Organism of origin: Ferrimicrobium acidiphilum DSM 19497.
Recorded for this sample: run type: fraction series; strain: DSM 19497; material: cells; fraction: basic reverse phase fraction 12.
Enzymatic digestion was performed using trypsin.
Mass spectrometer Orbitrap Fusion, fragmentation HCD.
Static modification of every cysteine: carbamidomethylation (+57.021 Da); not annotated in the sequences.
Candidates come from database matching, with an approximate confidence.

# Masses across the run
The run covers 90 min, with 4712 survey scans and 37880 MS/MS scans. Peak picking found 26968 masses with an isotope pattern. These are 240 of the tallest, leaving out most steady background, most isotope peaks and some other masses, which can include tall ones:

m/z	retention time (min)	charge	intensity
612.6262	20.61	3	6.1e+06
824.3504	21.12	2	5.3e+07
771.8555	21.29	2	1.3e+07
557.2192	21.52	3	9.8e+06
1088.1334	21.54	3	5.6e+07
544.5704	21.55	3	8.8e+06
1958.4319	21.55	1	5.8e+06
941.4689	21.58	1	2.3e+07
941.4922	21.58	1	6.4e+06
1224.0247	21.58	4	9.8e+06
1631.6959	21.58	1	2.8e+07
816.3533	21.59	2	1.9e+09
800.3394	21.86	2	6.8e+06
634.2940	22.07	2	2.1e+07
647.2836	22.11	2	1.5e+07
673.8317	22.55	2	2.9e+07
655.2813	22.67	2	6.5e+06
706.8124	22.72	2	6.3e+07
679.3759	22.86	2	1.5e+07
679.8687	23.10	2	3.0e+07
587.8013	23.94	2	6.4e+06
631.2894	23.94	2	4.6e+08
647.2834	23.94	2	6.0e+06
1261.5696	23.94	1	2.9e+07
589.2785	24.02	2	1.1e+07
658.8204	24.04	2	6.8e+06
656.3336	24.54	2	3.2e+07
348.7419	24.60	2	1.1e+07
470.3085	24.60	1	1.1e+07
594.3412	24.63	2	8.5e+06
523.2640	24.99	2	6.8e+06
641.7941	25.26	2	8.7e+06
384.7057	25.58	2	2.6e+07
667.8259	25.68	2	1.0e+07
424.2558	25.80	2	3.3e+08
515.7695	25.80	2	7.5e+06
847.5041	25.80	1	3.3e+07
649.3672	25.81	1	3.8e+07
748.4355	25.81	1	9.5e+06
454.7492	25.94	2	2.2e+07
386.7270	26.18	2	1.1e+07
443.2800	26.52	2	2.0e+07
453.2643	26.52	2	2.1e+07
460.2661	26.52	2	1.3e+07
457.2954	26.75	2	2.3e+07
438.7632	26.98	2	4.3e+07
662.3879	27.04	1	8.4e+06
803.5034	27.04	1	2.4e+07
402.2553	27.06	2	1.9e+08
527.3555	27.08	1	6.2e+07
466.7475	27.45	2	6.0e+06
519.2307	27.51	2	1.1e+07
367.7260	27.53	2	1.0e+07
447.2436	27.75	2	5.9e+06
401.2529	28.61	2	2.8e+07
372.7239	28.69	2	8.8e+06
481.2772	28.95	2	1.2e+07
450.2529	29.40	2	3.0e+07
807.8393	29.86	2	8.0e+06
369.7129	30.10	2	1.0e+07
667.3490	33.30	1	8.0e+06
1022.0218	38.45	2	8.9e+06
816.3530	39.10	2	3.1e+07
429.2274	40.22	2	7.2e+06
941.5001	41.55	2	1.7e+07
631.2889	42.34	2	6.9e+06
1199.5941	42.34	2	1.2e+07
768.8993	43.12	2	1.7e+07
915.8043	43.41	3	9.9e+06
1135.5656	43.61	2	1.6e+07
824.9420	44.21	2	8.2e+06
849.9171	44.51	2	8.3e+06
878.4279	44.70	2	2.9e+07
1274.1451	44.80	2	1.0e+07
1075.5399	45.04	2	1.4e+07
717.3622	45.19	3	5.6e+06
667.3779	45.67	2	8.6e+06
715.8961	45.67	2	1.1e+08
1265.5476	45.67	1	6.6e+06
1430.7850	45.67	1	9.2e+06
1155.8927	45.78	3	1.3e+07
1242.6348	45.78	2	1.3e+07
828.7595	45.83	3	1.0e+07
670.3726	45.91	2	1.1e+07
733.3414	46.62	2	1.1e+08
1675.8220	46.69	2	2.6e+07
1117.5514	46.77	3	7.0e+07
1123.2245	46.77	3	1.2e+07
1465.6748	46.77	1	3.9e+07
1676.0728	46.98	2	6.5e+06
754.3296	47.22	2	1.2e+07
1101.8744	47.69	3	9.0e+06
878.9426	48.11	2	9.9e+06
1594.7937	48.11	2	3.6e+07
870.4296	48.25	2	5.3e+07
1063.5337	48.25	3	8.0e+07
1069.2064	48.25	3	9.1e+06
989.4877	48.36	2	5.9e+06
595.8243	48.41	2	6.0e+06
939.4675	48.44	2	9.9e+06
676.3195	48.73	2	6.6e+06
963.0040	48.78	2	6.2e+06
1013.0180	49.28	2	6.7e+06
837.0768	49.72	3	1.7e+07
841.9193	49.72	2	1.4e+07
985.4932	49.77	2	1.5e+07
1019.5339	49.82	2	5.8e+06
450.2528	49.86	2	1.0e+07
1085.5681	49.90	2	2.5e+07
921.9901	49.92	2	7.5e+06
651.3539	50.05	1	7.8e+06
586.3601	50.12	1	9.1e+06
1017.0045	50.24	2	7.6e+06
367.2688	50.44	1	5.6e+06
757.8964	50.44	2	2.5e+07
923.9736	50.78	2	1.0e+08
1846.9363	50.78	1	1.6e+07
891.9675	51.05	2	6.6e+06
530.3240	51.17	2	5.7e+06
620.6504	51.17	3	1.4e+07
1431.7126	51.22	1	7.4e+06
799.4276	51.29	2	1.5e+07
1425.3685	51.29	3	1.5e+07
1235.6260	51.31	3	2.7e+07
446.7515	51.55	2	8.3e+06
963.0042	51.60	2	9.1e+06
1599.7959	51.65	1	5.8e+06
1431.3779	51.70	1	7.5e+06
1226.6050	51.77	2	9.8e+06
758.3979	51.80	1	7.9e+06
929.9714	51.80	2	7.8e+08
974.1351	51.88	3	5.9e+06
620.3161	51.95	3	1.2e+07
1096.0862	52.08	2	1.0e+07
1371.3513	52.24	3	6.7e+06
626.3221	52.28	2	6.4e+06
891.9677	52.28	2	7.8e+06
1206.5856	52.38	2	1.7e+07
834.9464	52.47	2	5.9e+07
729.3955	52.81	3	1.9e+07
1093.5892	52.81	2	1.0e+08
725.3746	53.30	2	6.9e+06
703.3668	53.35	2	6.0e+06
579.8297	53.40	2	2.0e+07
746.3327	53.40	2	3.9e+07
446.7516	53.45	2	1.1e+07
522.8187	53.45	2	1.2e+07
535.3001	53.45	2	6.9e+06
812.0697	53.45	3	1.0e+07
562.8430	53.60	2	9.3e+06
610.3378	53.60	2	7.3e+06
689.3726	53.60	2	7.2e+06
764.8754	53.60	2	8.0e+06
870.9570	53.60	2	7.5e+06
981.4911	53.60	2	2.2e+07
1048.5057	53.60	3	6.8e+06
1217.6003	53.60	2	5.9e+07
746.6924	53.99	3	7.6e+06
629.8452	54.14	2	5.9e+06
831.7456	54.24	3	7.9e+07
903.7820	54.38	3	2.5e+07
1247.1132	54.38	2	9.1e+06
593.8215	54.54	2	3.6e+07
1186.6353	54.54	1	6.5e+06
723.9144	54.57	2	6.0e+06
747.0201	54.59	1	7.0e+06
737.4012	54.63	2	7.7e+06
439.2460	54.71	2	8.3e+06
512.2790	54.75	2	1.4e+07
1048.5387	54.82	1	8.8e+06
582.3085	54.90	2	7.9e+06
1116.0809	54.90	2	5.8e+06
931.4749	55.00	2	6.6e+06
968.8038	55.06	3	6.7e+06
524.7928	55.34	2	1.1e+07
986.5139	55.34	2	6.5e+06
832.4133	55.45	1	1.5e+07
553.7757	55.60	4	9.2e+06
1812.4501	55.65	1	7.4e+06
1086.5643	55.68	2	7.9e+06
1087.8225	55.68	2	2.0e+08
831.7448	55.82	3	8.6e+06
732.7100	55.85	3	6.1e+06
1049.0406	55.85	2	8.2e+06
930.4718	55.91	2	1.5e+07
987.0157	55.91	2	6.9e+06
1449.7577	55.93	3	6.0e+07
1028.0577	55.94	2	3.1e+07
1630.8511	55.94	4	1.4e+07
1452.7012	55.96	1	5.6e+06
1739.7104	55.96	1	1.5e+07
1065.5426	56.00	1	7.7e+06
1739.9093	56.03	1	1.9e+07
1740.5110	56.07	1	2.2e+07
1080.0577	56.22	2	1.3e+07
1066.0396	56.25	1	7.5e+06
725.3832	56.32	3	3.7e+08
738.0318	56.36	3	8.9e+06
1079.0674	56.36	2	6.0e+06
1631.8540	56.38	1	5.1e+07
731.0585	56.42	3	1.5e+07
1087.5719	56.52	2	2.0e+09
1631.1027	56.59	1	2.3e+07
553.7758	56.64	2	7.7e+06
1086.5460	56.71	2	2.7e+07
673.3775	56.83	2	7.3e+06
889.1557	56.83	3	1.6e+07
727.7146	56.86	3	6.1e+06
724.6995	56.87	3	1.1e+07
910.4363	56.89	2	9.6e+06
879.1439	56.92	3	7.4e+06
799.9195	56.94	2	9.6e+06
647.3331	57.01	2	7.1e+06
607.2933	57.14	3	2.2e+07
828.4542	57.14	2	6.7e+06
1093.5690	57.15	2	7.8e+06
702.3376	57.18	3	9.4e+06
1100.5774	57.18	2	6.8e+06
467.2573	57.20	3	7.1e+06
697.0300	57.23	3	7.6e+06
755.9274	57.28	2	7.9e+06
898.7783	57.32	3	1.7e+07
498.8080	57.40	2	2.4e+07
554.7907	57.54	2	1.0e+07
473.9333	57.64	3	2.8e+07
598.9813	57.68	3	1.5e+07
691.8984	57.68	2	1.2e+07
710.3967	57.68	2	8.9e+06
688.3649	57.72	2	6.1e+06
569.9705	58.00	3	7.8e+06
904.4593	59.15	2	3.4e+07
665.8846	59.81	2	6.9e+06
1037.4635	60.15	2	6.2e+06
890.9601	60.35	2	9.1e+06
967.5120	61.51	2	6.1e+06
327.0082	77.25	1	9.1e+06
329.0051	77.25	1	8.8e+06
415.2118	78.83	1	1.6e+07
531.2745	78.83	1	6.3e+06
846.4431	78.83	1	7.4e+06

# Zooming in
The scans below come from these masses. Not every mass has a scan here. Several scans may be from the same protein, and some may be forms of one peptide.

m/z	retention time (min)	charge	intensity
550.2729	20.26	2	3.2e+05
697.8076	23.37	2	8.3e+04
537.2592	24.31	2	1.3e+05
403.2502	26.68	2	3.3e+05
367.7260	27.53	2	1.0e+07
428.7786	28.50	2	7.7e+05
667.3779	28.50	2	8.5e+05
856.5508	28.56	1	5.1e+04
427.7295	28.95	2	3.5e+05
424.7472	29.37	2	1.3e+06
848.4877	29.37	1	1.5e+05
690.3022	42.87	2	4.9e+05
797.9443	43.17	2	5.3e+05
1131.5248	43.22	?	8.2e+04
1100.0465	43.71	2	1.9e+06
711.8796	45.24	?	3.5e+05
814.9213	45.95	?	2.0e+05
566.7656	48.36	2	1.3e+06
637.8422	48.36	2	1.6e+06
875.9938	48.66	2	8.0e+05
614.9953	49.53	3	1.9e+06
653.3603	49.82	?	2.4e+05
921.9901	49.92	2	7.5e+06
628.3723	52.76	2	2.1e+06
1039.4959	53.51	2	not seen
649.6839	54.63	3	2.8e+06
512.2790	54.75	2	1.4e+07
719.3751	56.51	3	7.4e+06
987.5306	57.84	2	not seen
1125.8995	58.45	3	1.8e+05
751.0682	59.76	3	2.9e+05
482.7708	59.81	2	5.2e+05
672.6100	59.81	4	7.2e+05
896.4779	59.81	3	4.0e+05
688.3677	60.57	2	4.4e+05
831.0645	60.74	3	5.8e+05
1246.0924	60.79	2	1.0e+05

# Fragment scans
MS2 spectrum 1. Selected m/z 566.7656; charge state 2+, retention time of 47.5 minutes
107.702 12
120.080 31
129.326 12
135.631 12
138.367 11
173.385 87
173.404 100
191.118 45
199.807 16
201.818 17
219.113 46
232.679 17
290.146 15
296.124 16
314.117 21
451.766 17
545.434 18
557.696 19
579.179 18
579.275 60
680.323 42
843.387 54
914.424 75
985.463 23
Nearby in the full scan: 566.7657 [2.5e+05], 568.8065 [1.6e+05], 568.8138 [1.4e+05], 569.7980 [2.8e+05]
Assignment: FAAYTPCFR - 99%
Labelled peaks: 579.275 -> y4; 680.323 -> y5; 843.387 -> y6; 914.424 -> y7; 985.463 -> y8; 219.113 -> b2; 191.118 -> a2; 120.080 -> imm. F

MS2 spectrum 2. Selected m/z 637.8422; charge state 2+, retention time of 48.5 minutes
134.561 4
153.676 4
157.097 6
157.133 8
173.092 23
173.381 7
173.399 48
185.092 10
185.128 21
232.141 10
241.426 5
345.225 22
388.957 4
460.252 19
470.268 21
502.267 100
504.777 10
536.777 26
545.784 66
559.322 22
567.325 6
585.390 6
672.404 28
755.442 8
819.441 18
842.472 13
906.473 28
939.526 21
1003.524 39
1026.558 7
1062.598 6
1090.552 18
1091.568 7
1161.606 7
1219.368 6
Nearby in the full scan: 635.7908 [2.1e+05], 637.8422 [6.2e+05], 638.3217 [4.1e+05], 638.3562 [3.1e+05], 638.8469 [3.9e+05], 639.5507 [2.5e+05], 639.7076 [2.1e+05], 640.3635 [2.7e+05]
Assignment: LASPSM[+15.9949]LVDIGR - 99%
Labelled peaks: 232.141 -> y2; 345.225 -> y3; 460.252 -> y4; 559.322 -> y5; 672.404 -> y6; 819.441 -> y7; 906.473 -> y8; 1003.524 -> y9; 502.267 -> y9(2+); 1090.552 -> y10; 545.784 -> y10(2+); 1161.606 -> y11; 185.128 -> b2; 755.442 -> y7-CH4SO; 842.472 -> y8-CH4SO; 939.526 -> y9-CH4SO; 470.268 -> y9-CH4SO(2+); 1026.558 -> y10-CH4SO; 536.777 -> y10-H2O(2+); 157.133 -> a2; 157.097 -> int(SP-CO); 185.092 -> int(SP)

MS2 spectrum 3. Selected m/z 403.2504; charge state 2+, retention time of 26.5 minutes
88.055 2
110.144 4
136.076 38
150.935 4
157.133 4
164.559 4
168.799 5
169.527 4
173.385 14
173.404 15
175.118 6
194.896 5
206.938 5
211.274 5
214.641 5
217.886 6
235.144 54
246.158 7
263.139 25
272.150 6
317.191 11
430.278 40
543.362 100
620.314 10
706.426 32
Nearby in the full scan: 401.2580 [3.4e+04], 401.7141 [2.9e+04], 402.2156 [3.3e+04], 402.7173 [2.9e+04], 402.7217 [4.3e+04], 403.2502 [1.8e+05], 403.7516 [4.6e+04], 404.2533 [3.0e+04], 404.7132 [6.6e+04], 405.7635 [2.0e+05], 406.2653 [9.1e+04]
Assignment: VYLLAAR - 99%
Labelled peaks: 175.118 -> y1; 246.158 -> y2; 317.191 -> y3; 430.278 -> y4; 543.362 -> y5; 706.426 -> y6; 263.139 -> b2; 235.144 -> a2; 136.076 -> imm. Y

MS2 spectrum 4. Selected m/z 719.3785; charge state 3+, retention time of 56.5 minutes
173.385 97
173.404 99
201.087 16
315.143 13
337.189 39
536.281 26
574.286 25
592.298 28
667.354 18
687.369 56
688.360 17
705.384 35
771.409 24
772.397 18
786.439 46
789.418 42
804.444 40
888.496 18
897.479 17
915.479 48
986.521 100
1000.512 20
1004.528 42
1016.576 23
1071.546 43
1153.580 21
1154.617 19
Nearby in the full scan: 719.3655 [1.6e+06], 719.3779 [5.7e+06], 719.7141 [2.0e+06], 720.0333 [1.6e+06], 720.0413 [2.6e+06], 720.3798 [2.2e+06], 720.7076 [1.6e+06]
Assignment: unknown

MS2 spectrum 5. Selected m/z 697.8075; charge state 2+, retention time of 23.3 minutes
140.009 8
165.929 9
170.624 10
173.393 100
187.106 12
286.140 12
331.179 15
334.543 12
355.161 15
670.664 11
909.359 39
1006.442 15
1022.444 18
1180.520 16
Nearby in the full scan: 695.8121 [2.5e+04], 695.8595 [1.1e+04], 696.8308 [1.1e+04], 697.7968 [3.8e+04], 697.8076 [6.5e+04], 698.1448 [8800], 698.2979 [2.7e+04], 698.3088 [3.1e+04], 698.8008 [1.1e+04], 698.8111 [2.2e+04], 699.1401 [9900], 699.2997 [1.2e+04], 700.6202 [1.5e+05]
Assignment: DVASISDDDQW[+15.9949]K - 35%
Labelled peaks: 909.359 -> y7; 1022.444 -> y8; 1180.520 -> y10; 286.140 -> b3; 331.179 -> y2-H2O; 355.161 -> b4-H2O; 187.106 -> a2

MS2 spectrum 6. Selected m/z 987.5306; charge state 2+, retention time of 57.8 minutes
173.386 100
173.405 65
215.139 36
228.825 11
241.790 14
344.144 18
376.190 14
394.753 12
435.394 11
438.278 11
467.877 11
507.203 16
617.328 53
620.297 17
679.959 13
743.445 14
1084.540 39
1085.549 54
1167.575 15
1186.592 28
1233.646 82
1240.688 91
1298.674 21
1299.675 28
Assignment: DDLYLIPTAEVPLTSLGR with an M+1 precursor - 70%
Labelled peaks: 743.445 -> y7; 1240.688 -> y12; 344.144 -> b3; 507.203 -> b4; 620.297 -> b5

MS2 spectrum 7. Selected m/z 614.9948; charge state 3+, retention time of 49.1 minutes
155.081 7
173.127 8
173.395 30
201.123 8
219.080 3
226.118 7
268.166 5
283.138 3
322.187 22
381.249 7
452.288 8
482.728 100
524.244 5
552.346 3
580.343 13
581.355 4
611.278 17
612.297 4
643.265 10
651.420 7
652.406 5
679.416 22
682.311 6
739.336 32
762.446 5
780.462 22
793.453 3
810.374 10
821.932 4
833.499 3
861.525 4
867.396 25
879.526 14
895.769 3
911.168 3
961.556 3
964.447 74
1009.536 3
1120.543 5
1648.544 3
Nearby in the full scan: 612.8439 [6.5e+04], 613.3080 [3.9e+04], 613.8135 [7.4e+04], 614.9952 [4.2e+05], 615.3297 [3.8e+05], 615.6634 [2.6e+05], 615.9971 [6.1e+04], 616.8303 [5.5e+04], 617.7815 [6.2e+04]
Assignment: VTPGLIAAGVPGAGASSDFR - 99%
Labelled peaks: 322.187 -> y2; 524.244 -> y4; 611.278 -> y5; 682.311 -> y6; 739.336 -> y7; 810.374 -> y8; 867.396 -> y9; 964.447 -> y10; 482.728 -> y10(2+); 1120.543 -> y12; 821.932 -> y18(2+); 201.123 -> b2; 652.406 -> b7; 780.462 -> b9; 879.526 -> b10; 762.446 -> b9-H2O; 861.525 -> b10-H2O; 173.127 -> a2; 155.081 -> int(PG); 226.118 -> int(PGA); 268.166 -> int(PGL); 283.138 -> int(PGAG); 381.249 -> int(PGLI); 452.288 -> int(PGLIA)

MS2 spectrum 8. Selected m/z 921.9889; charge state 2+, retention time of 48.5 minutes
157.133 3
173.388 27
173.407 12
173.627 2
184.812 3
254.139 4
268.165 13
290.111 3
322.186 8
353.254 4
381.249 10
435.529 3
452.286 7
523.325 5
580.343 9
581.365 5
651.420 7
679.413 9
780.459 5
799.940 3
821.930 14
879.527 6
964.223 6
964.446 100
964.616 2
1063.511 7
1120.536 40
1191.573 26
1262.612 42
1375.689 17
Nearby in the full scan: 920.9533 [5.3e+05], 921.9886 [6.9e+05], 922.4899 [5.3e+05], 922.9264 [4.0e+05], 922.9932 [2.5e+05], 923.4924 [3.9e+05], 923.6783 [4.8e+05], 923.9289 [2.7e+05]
Same neutral mass as scan 7, at another charge. Shared peaks include that scan's b9, b10, y2, y10, y12 and y18(2+).
Assignment: VTPGLIAAGVPGAGASSDFR - 90%
Labelled peaks: 322.186 -> y2; 964.446 -> y10; 1063.511 -> y11; 1120.536 -> y12; 1191.573 -> y13; 1262.612 -> y14; 1375.689 -> y15; 821.930 -> y18(2+); 581.365 -> b6; 780.459 -> b9; 879.527 -> b10; 268.165 -> int(PGL); 381.249 -> int(PGLI); 452.286 -> int(PGLIA); 523.325 -> int(PGLIAA)

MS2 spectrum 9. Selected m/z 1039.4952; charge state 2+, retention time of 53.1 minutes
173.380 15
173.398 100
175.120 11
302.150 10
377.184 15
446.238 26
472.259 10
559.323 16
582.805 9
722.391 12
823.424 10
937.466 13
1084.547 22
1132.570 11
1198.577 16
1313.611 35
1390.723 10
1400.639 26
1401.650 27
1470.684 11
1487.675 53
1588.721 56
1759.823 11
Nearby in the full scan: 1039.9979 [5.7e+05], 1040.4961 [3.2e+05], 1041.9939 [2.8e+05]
Assignment: ATFGLTSSN[+0.9840]NFNTYLGVDR - 95% or ATFGLTSSNN[+0.9840]FNTYLGVDR - 5%
Positional isomers that this scan does not fully resolve.
Labelled peaks (best match): 175.120 -> y1; 446.238 -> y4; 559.323 -> y5; 722.391 -> y6; 823.424 -> y7; 937.466 -> y8; 1084.547 -> y9; 1198.577 -> y10; 1313.611 -> y11; 1400.639 -> y12; 1487.675 -> y13; 1588.721 -> y14; 377.184 -> b4; 302.150 -> b3-H2O; 472.259 -> b5-H2O; 1401.650 -> y12 M+1

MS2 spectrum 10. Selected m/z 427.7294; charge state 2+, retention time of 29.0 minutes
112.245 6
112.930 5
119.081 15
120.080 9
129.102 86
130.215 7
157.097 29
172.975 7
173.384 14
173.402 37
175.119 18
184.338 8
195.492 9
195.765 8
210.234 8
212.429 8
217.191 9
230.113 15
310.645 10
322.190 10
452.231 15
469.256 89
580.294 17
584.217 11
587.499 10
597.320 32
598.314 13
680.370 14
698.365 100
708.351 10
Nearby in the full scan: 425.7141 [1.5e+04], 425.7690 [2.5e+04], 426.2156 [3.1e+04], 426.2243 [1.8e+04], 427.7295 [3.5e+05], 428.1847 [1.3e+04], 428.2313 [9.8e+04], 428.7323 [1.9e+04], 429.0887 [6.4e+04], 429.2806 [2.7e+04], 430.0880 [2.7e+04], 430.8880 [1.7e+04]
Assignment: GVTQFFR - 99%
Labelled peaks: 175.119 -> y1; 322.190 -> y2; 469.256 -> y3; 597.320 -> y4; 698.365 -> y5; 157.097 -> b2; 452.231 -> y3-NH3; 580.294 -> y4-NH3; 129.102 -> a2; 230.113 -> int(TQ); 120.080 -> imm. F

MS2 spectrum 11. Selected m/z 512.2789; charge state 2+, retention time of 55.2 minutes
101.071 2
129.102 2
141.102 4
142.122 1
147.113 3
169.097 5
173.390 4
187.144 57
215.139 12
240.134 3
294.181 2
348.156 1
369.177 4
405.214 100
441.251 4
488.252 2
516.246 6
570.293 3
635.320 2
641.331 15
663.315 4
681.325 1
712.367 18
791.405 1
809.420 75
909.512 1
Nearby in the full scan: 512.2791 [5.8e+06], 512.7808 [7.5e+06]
Assignment: TIPAAEFFK - 99%
Labelled peaks: 147.113 -> y1; 294.181 -> y2; 441.251 -> y3; 570.293 -> y4; 641.331 -> y5; 712.367 -> y6; 809.420 -> y7; 405.214 -> y7(2+); 215.139 -> b2; 129.102 -> y1-H2O; 791.405 -> y7-H2O; 187.144 -> a2; 141.102 -> int(PA-CO); 169.097 -> int(PA); 240.134 -> int(PAA); 348.156 -> int(AEF); 369.177 -> int(PAAE); 516.246 -> int(PAAEF); 663.315 -> int(PAAEFF)

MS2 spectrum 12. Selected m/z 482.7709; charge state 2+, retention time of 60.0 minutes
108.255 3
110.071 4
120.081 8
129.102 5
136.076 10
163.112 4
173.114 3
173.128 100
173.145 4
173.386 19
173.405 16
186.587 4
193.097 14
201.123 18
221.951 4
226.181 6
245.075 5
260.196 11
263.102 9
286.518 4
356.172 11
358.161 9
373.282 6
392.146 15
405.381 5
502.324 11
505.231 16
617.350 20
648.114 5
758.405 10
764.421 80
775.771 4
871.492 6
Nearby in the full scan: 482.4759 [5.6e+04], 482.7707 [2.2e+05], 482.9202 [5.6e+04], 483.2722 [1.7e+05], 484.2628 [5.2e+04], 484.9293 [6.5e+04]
Assignment: SLFDELLK - 99%
Labelled peaks: 260.196 -> y2; 373.282 -> y3; 502.324 -> y4; 617.350 -> y5; 764.421 -> y6; 201.123 -> b2; 129.102 -> y1-H2O; 173.128 -> a2; 245.075 -> int(DE); 263.102 -> int(FD); 358.161 -> int(DEL); 392.146 -> int(FDE); 505.231 -> int(LFDE); 120.081 -> imm. F

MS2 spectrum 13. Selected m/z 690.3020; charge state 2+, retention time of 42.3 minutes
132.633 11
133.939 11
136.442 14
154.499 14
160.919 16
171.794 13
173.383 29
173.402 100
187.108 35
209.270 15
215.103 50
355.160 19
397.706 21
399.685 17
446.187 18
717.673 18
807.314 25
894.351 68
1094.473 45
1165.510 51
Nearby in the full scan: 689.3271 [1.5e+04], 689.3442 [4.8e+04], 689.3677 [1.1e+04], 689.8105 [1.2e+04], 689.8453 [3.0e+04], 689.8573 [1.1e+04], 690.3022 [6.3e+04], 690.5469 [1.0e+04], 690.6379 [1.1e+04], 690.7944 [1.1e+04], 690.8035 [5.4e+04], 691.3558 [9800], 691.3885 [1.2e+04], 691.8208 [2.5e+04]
Assignment: DVASISDDDQ[+0.9840]WK - 80%
Labelled peaks: 807.314 -> y6; 894.351 -> y7; 1094.473 -> y9; 1165.510 -> y10; 215.103 -> b2; 355.160 -> b4-H2O; 187.108 -> a2

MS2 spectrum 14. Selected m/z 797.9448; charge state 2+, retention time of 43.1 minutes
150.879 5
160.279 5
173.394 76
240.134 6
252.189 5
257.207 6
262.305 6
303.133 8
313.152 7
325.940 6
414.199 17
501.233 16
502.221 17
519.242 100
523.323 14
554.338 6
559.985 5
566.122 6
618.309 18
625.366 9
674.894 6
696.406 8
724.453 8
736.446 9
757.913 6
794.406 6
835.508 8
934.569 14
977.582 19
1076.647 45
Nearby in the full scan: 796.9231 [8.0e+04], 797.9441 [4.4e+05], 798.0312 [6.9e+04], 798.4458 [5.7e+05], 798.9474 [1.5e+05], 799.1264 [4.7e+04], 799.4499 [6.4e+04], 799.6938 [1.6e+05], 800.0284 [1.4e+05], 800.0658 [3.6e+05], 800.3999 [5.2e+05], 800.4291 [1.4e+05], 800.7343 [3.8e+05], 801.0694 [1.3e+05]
Assignment: AAPIGIGGVQIVPTNTS - 90%
Labelled peaks: 519.242 -> y5; 618.309 -> y6; 240.134 -> b3; 523.323 -> b6; 977.582 -> b11; 1076.647 -> b12; 303.133 -> y3-H2O; 501.233 -> y5-H2O; 502.221 -> y5-NH3; 313.152 -> int(PTN); 414.199 -> int(PTNT)

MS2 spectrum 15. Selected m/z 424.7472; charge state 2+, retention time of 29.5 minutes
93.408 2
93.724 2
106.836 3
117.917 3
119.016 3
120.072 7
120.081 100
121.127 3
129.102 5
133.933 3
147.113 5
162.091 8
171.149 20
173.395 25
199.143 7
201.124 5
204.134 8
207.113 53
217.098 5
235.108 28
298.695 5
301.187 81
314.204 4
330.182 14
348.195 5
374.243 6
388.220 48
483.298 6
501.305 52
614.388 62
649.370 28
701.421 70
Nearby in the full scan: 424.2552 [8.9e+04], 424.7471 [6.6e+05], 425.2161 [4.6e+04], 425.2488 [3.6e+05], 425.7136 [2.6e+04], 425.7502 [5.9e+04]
Assignment: FSILSPGK - 99%
Labelled peaks: 147.113 -> y1; 204.134 -> y2; 301.187 -> y3; 388.220 -> y4; 501.305 -> y5; 614.388 -> y6; 701.421 -> y7; 235.108 -> b2; 348.195 -> b3; 129.102 -> y1-H2O; 483.298 -> y5-H2O; 298.695 -> y6-H2O(2+); 217.098 -> b2-H2O; 330.182 -> b3-H2O; 207.113 -> a2; 201.124 -> int(SI); 120.081 -> imm. F

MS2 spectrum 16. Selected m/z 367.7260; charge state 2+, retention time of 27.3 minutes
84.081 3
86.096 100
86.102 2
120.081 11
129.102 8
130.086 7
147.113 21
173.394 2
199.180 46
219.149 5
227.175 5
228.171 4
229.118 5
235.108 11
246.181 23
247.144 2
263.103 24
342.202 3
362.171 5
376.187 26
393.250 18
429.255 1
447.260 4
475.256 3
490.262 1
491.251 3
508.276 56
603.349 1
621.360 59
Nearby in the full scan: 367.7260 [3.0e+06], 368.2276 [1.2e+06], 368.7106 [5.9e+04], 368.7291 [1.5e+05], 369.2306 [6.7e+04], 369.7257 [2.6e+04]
Assignment: unidentified

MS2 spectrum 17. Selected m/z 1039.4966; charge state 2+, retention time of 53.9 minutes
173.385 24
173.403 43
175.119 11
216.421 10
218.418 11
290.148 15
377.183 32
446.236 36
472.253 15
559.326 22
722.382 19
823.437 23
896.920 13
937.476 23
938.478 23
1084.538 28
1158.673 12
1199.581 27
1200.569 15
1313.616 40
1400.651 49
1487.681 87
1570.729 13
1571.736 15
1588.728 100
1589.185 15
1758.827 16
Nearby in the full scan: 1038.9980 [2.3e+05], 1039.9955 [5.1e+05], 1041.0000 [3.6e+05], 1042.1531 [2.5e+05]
The same precursor as scan 9. A modification may sit on another residue here, which would move the fragments between the two sites. The peaks in common include scan 9's y6, y7, y8, y9, y11, y12, y13 and y14.
Assignment: ATFGLTSSNN[+0.9840]FNTYLGVDR - 95%
Labelled peaks: 175.119 -> y1; 290.148 -> y2; 446.236 -> y4; 559.326 -> y5; 722.382 -> y6; 823.437 -> y7; 937.476 -> y8; 1084.538 -> y9; 1199.581 -> y10; 1313.616 -> y11; 1400.651 -> y12; 1487.681 -> y13; 1588.728 -> y14; 1758.827 -> y16; 377.183 -> b4; 1570.729 -> y14-H2O; 472.253 -> b5-H2O; 938.478 -> y8 M+1; 1571.736 -> y14-H2O M+1

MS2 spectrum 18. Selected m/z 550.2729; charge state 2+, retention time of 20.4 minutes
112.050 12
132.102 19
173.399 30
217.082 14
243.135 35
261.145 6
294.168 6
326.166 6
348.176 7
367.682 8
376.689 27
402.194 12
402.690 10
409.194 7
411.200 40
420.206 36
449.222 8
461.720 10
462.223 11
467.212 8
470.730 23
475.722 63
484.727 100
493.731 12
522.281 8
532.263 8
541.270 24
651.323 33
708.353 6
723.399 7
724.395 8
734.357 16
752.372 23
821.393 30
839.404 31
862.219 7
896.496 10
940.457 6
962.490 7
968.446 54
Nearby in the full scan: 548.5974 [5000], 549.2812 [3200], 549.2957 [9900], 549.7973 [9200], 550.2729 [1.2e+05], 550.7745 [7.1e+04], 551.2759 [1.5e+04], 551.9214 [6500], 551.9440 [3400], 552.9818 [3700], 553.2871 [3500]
Assignment: HRDLETSEL - 99%
Labelled peaks: 132.102 -> y1; 261.145 -> y2; 348.176 -> y3; 449.222 -> y4; 962.490 -> y8; 294.168 -> b2; 409.194 -> b3; 522.281 -> b4; 651.323 -> b5; 326.166 -> b5(2+); 752.372 -> b6; 376.689 -> b6(2+); 839.404 -> b7; 420.206 -> b7(2+); 968.446 -> b8; 484.727 -> b8(2+); 243.135 -> y2-H2O; 734.357 -> b6-H2O; 367.682 -> b6-H2O(2+); 821.393 -> b7-H2O; 411.200 -> b7-H2O(2+); 475.722 -> b8-H2O(2+); 940.457 -> a8; 541.270 -> parent-H2O(2+); 217.082 -> int(SE)

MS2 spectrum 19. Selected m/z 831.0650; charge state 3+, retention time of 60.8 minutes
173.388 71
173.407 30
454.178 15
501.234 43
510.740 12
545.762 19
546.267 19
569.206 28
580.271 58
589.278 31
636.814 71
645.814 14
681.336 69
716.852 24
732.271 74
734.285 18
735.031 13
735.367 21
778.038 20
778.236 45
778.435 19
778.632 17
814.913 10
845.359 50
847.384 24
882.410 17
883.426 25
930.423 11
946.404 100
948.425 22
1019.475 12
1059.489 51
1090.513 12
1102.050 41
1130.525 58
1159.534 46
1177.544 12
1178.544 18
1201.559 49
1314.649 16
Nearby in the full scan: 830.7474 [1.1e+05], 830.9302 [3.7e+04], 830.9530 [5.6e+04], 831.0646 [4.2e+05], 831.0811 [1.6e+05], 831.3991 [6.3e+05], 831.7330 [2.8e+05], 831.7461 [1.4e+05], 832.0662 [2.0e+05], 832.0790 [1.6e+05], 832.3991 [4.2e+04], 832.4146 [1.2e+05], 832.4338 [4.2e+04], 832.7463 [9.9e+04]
Assignment: TGVEM[+15.9949]EALTAASIAALTIYDM[+15.9949]CK - 99%
Labelled peaks: 454.178 -> y3; 569.206 -> y4; 732.271 -> y5; 845.359 -> y6; 946.404 -> y7; 1059.489 -> y8; 1130.525 -> y9; 1201.559 -> y10; 1314.649 -> y11; 847.384 -> b8; 1019.475 -> b10; 1090.513 -> b11; 1177.544 -> b12; 882.410 -> y7-CH4SO; 930.423 -> b9-H2O; 1159.534 -> b12-H2O

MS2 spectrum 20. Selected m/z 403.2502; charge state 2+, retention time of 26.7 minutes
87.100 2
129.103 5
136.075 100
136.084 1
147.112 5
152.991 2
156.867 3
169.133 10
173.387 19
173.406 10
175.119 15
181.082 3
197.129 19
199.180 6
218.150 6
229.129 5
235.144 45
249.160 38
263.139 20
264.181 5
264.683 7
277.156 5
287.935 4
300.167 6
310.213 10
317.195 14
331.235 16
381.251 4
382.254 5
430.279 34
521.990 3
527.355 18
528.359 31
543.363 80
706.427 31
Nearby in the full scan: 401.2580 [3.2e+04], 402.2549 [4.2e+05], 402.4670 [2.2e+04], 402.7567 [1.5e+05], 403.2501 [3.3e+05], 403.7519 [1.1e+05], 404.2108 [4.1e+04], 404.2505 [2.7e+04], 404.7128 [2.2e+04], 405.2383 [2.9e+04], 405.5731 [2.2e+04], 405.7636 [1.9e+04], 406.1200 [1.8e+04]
The same precursor as scan 3 and at about the same time. Recurring here: that scan's b2, y1, y3, y4, y5 and y6.
Assignment: VYLLAAR - 99%
Labelled peaks: 175.119 -> y1; 317.195 -> y3; 430.279 -> y4; 543.363 -> y5; 706.427 -> y6; 263.139 -> b2; 229.129 -> y2-NH3; 300.167 -> y3-NH3; 235.144 -> a2; 249.160 -> int(YL-CO); 277.156 -> int(YL); 136.075 -> imm. Y

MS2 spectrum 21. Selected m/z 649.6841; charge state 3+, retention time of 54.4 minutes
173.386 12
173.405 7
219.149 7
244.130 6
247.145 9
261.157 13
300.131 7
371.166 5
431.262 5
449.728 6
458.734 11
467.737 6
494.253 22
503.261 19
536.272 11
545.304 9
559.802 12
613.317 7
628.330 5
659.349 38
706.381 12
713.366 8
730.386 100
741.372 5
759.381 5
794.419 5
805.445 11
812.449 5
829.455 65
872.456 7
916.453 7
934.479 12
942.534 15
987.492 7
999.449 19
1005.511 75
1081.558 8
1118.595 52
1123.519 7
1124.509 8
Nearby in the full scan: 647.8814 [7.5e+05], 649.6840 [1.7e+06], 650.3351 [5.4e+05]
Assignment: VFMKPETTALVANNAVNK - 99%
Labelled peaks: 261.157 -> y2; 431.262 -> y4; 545.304 -> y5; 659.349 -> y6; 730.386 -> y7; 829.455 -> y8; 942.534 -> y9; 247.145 -> b2; 934.479 -> b8; 467.737 -> b8(2+); 1005.511 -> b9; 503.261 -> b9(2+); 1118.595 -> b10; 559.802 -> b10(2+); 794.419 -> b15(2+); 244.130 -> y2-NH3; 713.366 -> y7-NH3; 458.734 -> b8-H2O(2+); 987.492 -> b9-H2O; 494.253 -> b9-H2O(2+); 219.149 -> a2; 300.131 -> int(ANN); 371.166 -> int(ANNA); 613.317 -> int(PETTAL)

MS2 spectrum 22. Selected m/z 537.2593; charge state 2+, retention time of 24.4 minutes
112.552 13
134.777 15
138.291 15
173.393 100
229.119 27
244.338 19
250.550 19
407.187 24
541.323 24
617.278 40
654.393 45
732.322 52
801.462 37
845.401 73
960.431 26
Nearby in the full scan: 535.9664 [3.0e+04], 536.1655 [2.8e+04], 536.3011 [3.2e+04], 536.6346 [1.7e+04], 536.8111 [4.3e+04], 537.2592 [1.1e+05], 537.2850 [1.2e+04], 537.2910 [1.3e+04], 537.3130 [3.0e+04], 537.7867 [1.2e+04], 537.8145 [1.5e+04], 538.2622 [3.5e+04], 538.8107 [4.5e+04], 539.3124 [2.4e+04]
Assignment: LDLDEDTPR - 99%
Labelled peaks: 732.322 -> y6; 845.401 -> y7; 960.431 -> y8; 229.119 -> b2

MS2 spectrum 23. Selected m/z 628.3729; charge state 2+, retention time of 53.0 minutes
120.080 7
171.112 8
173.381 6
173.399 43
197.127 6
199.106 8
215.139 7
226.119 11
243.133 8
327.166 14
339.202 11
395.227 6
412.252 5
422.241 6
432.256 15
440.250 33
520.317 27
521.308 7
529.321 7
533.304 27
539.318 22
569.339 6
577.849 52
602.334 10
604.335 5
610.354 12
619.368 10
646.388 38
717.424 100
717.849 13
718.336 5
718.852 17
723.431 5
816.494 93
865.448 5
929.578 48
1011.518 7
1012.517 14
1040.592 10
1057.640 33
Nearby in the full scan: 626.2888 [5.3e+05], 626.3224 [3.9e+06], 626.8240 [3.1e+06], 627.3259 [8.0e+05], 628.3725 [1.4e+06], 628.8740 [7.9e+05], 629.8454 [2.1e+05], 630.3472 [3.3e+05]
Assignment: TPQLVAITGSLR - 99%
Labelled peaks: 432.256 -> y4; 533.304 -> y5; 646.388 -> y6; 717.424 -> y7; 816.494 -> y8; 929.578 -> y9; 1057.640 -> y10; 529.321 -> y10(2+); 577.849 -> y11(2+); 199.106 -> b2; 327.166 -> b3; 440.250 -> b4; 539.318 -> b5; 610.354 -> b6; 520.317 -> y10-H2O(2+); 569.339 -> y11-NH3(2+); 422.241 -> b4-H2O; 521.308 -> b5-H2O; 171.112 -> a2; 412.252 -> a4; 619.368 -> parent-H2O(2+); 197.127 -> int(IT-H2O); 215.139 -> int(IT); 226.119 -> int(PQ); 339.202 -> int(PQL)

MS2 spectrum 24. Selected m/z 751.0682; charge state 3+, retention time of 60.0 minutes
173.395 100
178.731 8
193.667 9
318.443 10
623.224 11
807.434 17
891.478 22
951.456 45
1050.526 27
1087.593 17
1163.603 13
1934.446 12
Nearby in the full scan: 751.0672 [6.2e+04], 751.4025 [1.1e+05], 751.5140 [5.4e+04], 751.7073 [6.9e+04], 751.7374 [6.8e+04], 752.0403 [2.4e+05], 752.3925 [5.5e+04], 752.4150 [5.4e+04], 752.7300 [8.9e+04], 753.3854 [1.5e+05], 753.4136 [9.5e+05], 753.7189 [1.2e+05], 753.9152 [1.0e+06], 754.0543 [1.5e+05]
Assignment: VHLELGGNAPVIVFDDANITR with an M+1 precursor - 60%
Labelled peaks: 951.456 -> y8; 1050.526 -> y9; 1163.603 -> y10; 891.478 -> b9; 1087.593 -> b11

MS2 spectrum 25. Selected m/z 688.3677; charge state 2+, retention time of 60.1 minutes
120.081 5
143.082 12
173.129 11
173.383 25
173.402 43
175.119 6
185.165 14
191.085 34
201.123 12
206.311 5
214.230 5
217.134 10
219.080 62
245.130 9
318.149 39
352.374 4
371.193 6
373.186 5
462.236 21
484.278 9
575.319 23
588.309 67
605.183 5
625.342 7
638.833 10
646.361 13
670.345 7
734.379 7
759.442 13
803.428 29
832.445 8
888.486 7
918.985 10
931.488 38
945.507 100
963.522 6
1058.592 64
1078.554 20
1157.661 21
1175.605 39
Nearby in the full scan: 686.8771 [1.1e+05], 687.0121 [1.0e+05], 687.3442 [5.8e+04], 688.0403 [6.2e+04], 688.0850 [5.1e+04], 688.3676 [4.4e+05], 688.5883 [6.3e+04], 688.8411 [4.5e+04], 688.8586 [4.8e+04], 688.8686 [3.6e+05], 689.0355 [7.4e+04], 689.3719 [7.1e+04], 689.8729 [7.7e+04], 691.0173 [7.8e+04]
Assignment: SMVIGELALWEK - 99%
Labelled peaks: 462.236 -> y3; 575.319 -> y4; 646.361 -> y5; 759.442 -> y6; 888.486 -> y7; 945.507 -> y8; 1058.592 -> y9; 1157.661 -> y10; 219.080 -> b2; 318.149 -> b3; 191.085 -> a2; 371.193 -> int(GELA)

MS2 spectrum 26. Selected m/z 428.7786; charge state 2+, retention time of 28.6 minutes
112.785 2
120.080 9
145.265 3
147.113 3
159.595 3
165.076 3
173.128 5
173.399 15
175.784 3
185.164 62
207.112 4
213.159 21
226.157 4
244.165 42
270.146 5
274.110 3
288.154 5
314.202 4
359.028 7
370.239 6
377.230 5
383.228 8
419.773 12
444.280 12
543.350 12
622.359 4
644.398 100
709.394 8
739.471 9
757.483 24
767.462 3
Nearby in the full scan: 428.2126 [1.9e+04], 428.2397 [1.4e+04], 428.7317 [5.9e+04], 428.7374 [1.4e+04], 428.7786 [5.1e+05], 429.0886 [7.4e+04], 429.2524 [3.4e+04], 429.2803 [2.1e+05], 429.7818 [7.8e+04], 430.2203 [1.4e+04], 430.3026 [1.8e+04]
Assignment: VLTVSLPK - 99%
Labelled peaks: 147.113 -> y1; 244.165 -> y2; 444.280 -> y4; 543.350 -> y5; 644.398 -> y6; 757.483 -> y7; 213.159 -> b2; 226.157 -> y2-H2O; 739.471 -> y7-H2O; 370.239 -> y7-H2O(2+); 185.164 -> a2; 419.773 -> parent-H2O(2+); 270.146 -> int(TVS-H2O); 288.154 -> int(TVS)

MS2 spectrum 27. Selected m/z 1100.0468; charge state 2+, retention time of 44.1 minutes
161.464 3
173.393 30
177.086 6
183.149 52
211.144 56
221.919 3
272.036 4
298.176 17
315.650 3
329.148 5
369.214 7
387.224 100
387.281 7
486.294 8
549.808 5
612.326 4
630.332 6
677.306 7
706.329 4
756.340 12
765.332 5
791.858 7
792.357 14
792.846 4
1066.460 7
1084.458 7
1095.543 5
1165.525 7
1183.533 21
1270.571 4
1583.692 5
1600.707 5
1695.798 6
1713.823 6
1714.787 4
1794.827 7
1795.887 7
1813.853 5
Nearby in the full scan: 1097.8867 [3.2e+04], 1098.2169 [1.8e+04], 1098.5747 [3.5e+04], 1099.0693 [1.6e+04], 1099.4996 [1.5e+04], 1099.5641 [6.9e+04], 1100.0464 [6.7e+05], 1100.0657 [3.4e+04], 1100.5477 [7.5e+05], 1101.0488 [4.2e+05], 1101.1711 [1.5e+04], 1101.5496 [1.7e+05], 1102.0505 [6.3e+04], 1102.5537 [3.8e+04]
Assignment: no peptide assigned

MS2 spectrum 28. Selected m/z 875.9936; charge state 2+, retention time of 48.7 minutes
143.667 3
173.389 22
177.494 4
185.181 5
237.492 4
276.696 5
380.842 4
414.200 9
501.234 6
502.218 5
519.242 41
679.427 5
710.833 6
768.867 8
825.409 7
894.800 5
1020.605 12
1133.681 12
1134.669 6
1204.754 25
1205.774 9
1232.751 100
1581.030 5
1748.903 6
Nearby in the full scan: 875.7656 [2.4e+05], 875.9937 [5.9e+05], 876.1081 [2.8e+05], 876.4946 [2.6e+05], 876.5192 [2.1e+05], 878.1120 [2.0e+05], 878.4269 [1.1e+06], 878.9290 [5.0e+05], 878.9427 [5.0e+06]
Against scan 14, the neutral mass is about 156.10 Da heavier. Shared peaks include scan 14's y5. Shifted by that mass: that scan's b6 to 679.427 (b7 here), b11 to 1133.681 (b12 here), b12 to 1232.751 (b13 here).
Assignment: RAAPIGIGGVQIVPTNTS - 60%
Labelled peaks: 519.242 -> y5; 679.427 -> b7; 1020.605 -> b11; 1133.681 -> b12; 1232.751 -> b13; 501.234 -> y5-H2O; 502.218 -> y5-NH3; 1204.754 -> a13; 414.200 -> int(PTNT)

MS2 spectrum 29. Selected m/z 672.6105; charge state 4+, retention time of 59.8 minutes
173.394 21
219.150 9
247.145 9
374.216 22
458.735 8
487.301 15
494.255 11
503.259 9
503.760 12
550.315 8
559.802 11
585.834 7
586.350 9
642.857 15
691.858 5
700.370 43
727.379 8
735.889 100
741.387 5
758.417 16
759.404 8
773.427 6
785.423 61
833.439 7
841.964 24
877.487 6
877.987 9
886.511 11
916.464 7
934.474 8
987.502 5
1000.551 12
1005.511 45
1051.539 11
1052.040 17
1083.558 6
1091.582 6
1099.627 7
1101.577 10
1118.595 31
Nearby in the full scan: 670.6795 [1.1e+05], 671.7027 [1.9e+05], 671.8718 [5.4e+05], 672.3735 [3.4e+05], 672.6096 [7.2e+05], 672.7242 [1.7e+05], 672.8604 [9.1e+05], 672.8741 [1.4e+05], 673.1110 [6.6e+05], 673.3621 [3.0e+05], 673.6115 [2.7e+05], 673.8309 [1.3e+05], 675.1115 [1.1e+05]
Compared with scan 21, this peptide measures about 740.38 Da heavier. Recurring here: scan 21's b2, b8, b9, b9(2+), b10 and b10(2+).
Assignment: VFMKPETTALVAN[+0.9840]NAVNKGDVLGAAR - 95% or VFMKPETTALVANN[+0.9840]AVNKGDVLGAAR - 5%
Positional isomers that this scan does not fully resolve.
Labelled peaks (best match): 374.216 -> y4; 487.301 -> y5; 758.417 -> y8; 886.511 -> y9; 1000.551 -> y10; 1099.627 -> y11; 550.315 -> y11(2+); 585.834 -> y12(2+); 642.857 -> y13(2+); 700.370 -> y14(2+); 735.889 -> y15(2+); 785.423 -> y16(2+); 841.964 -> y17(2+); 877.487 -> y18(2+); 1091.582 -> y22(2+); 247.145 -> b2; 934.474 -> b8; 1005.511 -> b9; 503.259 -> b9(2+); 1118.595 -> b10; 559.802 -> b10(2+); 1051.539 -> b20(2+); 741.387 -> y8-NH3; 691.858 -> y14-NH3(2+); 727.379 -> y15-NH3(2+); 916.464 -> b8-H2O; 458.735 -> b8-H2O(2+); 987.502 -> b9-H2O; 494.255 -> b9-H2O(2+); 1101.577 -> b10-NH3; 219.150 -> a2; 877.987 -> y18(2+) M+1; 1052.040 -> b20(2+) M+1

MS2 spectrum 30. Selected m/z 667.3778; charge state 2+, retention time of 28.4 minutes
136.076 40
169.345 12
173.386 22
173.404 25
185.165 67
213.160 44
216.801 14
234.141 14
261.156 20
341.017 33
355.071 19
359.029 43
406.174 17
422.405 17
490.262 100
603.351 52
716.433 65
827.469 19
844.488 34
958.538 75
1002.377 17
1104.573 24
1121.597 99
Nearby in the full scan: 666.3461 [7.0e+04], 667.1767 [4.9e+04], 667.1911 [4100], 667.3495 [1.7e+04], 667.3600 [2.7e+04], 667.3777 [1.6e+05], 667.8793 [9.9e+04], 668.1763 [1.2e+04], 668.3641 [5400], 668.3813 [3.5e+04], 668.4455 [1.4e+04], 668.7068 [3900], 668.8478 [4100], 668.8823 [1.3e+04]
Assignment: unidentified

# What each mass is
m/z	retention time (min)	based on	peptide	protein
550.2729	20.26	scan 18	HRDLETSEL	cutM1
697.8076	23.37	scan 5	DVASISDDDQW[+15.9949]K (only a guess)	Aspartyl/asparaginyl beta-hydroxylase (A0A0D8FS92), if the peptide is right
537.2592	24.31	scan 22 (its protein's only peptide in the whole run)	LDLDEDTPR	glpK1 (rests on one peptide)
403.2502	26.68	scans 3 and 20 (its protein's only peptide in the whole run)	VYLLAAR	dapE2 (rests on one peptide)
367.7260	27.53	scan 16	no label	-
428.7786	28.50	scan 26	VLTVSLPK	FtsX-like permease family protein (A0A0D8FUV1)
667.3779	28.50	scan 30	no label	-
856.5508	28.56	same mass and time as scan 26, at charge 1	VLTVSLPK	FtsX-like permease family protein (A0A0D8FUV1)
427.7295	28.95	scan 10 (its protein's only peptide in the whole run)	GVTQFFR	dITP/XTP pyrophosphatase (A0A0D8FUX7) (rests on one peptide)
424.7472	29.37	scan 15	FSILSPGK	Aspartyl/asparaginyl beta-hydroxylase (A0A0D8FS92)
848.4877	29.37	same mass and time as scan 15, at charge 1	FSILSPGK	Aspartyl/asparaginyl beta-hydroxylase (A0A0D8FS92)
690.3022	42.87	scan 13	DVASISDDDQ[+0.9840]WK (uncertain)	Aspartyl/asparaginyl beta-hydroxylase (A0A0D8FS92), if the peptide is right
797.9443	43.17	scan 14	AAPIGIGGVQIVPTNTS	Uncharacterized protein (A0A0D8FPM5)
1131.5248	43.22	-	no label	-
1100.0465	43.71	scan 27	no label	-
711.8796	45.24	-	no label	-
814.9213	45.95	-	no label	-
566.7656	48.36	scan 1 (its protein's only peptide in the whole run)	FAAYTPCFR	serS (rests on one peptide)
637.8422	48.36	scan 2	LASPSM[+15.9949]LVDIGR	cutM1
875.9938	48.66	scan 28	RAAPIGIGGVQIVPTNTS (uncertain)	Uncharacterized protein (A0A0D8FPM5), if the peptide is right
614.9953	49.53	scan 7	VTPGLIAAGVPGAGASSDFR	FtsX-like permease family protein (A0A0D8FUV1)
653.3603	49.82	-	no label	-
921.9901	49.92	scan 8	VTPGLIAAGVPGAGASSDFR	FtsX-like permease family protein (A0A0D8FUV1)
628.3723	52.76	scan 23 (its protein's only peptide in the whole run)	TPQLVAITGSLR	prr (rests on one peptide)
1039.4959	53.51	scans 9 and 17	ATFGLTSSNN[+0.9840]FNTYLGVDR	FtsX-like permease family protein (A0A0D8FUV1)
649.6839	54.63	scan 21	VFMKPETTALVANNAVNK	moaC
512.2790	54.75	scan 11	TIPAAEFFK	cutM1
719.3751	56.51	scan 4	no label	-
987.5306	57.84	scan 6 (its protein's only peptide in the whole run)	DDLYLIPTAEVPLTSLGR with an M+1 precursor (uncertain)	serS, if the peptide is right (rests on one peptide)
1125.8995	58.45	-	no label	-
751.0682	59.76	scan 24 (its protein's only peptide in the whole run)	VHLELGGNAPVIVFDDANITR with an M+1 precursor (uncertain)	prr, if the peptide is right (rests on one peptide)
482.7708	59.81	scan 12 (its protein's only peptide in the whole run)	SLFDELLK	ruvA (rests on one peptide)
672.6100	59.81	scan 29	VFMKPETTALVAN[+0.9840]NAVNKGDVLGAAR (site uncertain)	moaC
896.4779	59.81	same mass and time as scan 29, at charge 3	VFMKPETTALVAN[+0.9840]NAVNKGDVLGAAR (site uncertain)	moaC
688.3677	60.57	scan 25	SMVIGELALWEK	moaC
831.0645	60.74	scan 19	TGVEM[+15.9949]EALTAASIAALTIYDM[+15.9949]CK	moaC
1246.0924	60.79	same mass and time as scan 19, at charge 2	TGVEM[+15.9949]EALTAASIAALTIYDM[+15.9949]CK	moaC

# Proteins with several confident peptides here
- Scans 2, 11 and 18: 3 peptides of Carbon monoxide dehydrogenase medium chain (cutM1, A0A0D8FX23). These scans cover residues 44-55, 77-85 and 145-153 of its 270 residues.
- Scans 7, 8, 9, 17 and 26: 3 peptides of FtsX-like permease family protein (FEAC_14960, A0A0D8FUV1). These scans cover residues 164-183, 230-248 and 564-571 of its 1043 residues.
- Scans 19, 21, 25 and 29: 4 peptides of Cyclic pyranopterin monophosphate synthase (moaC, A0A0D8FXC7). These scans cover residues 36-61, 109-131 and 136-147 of its 161 residues.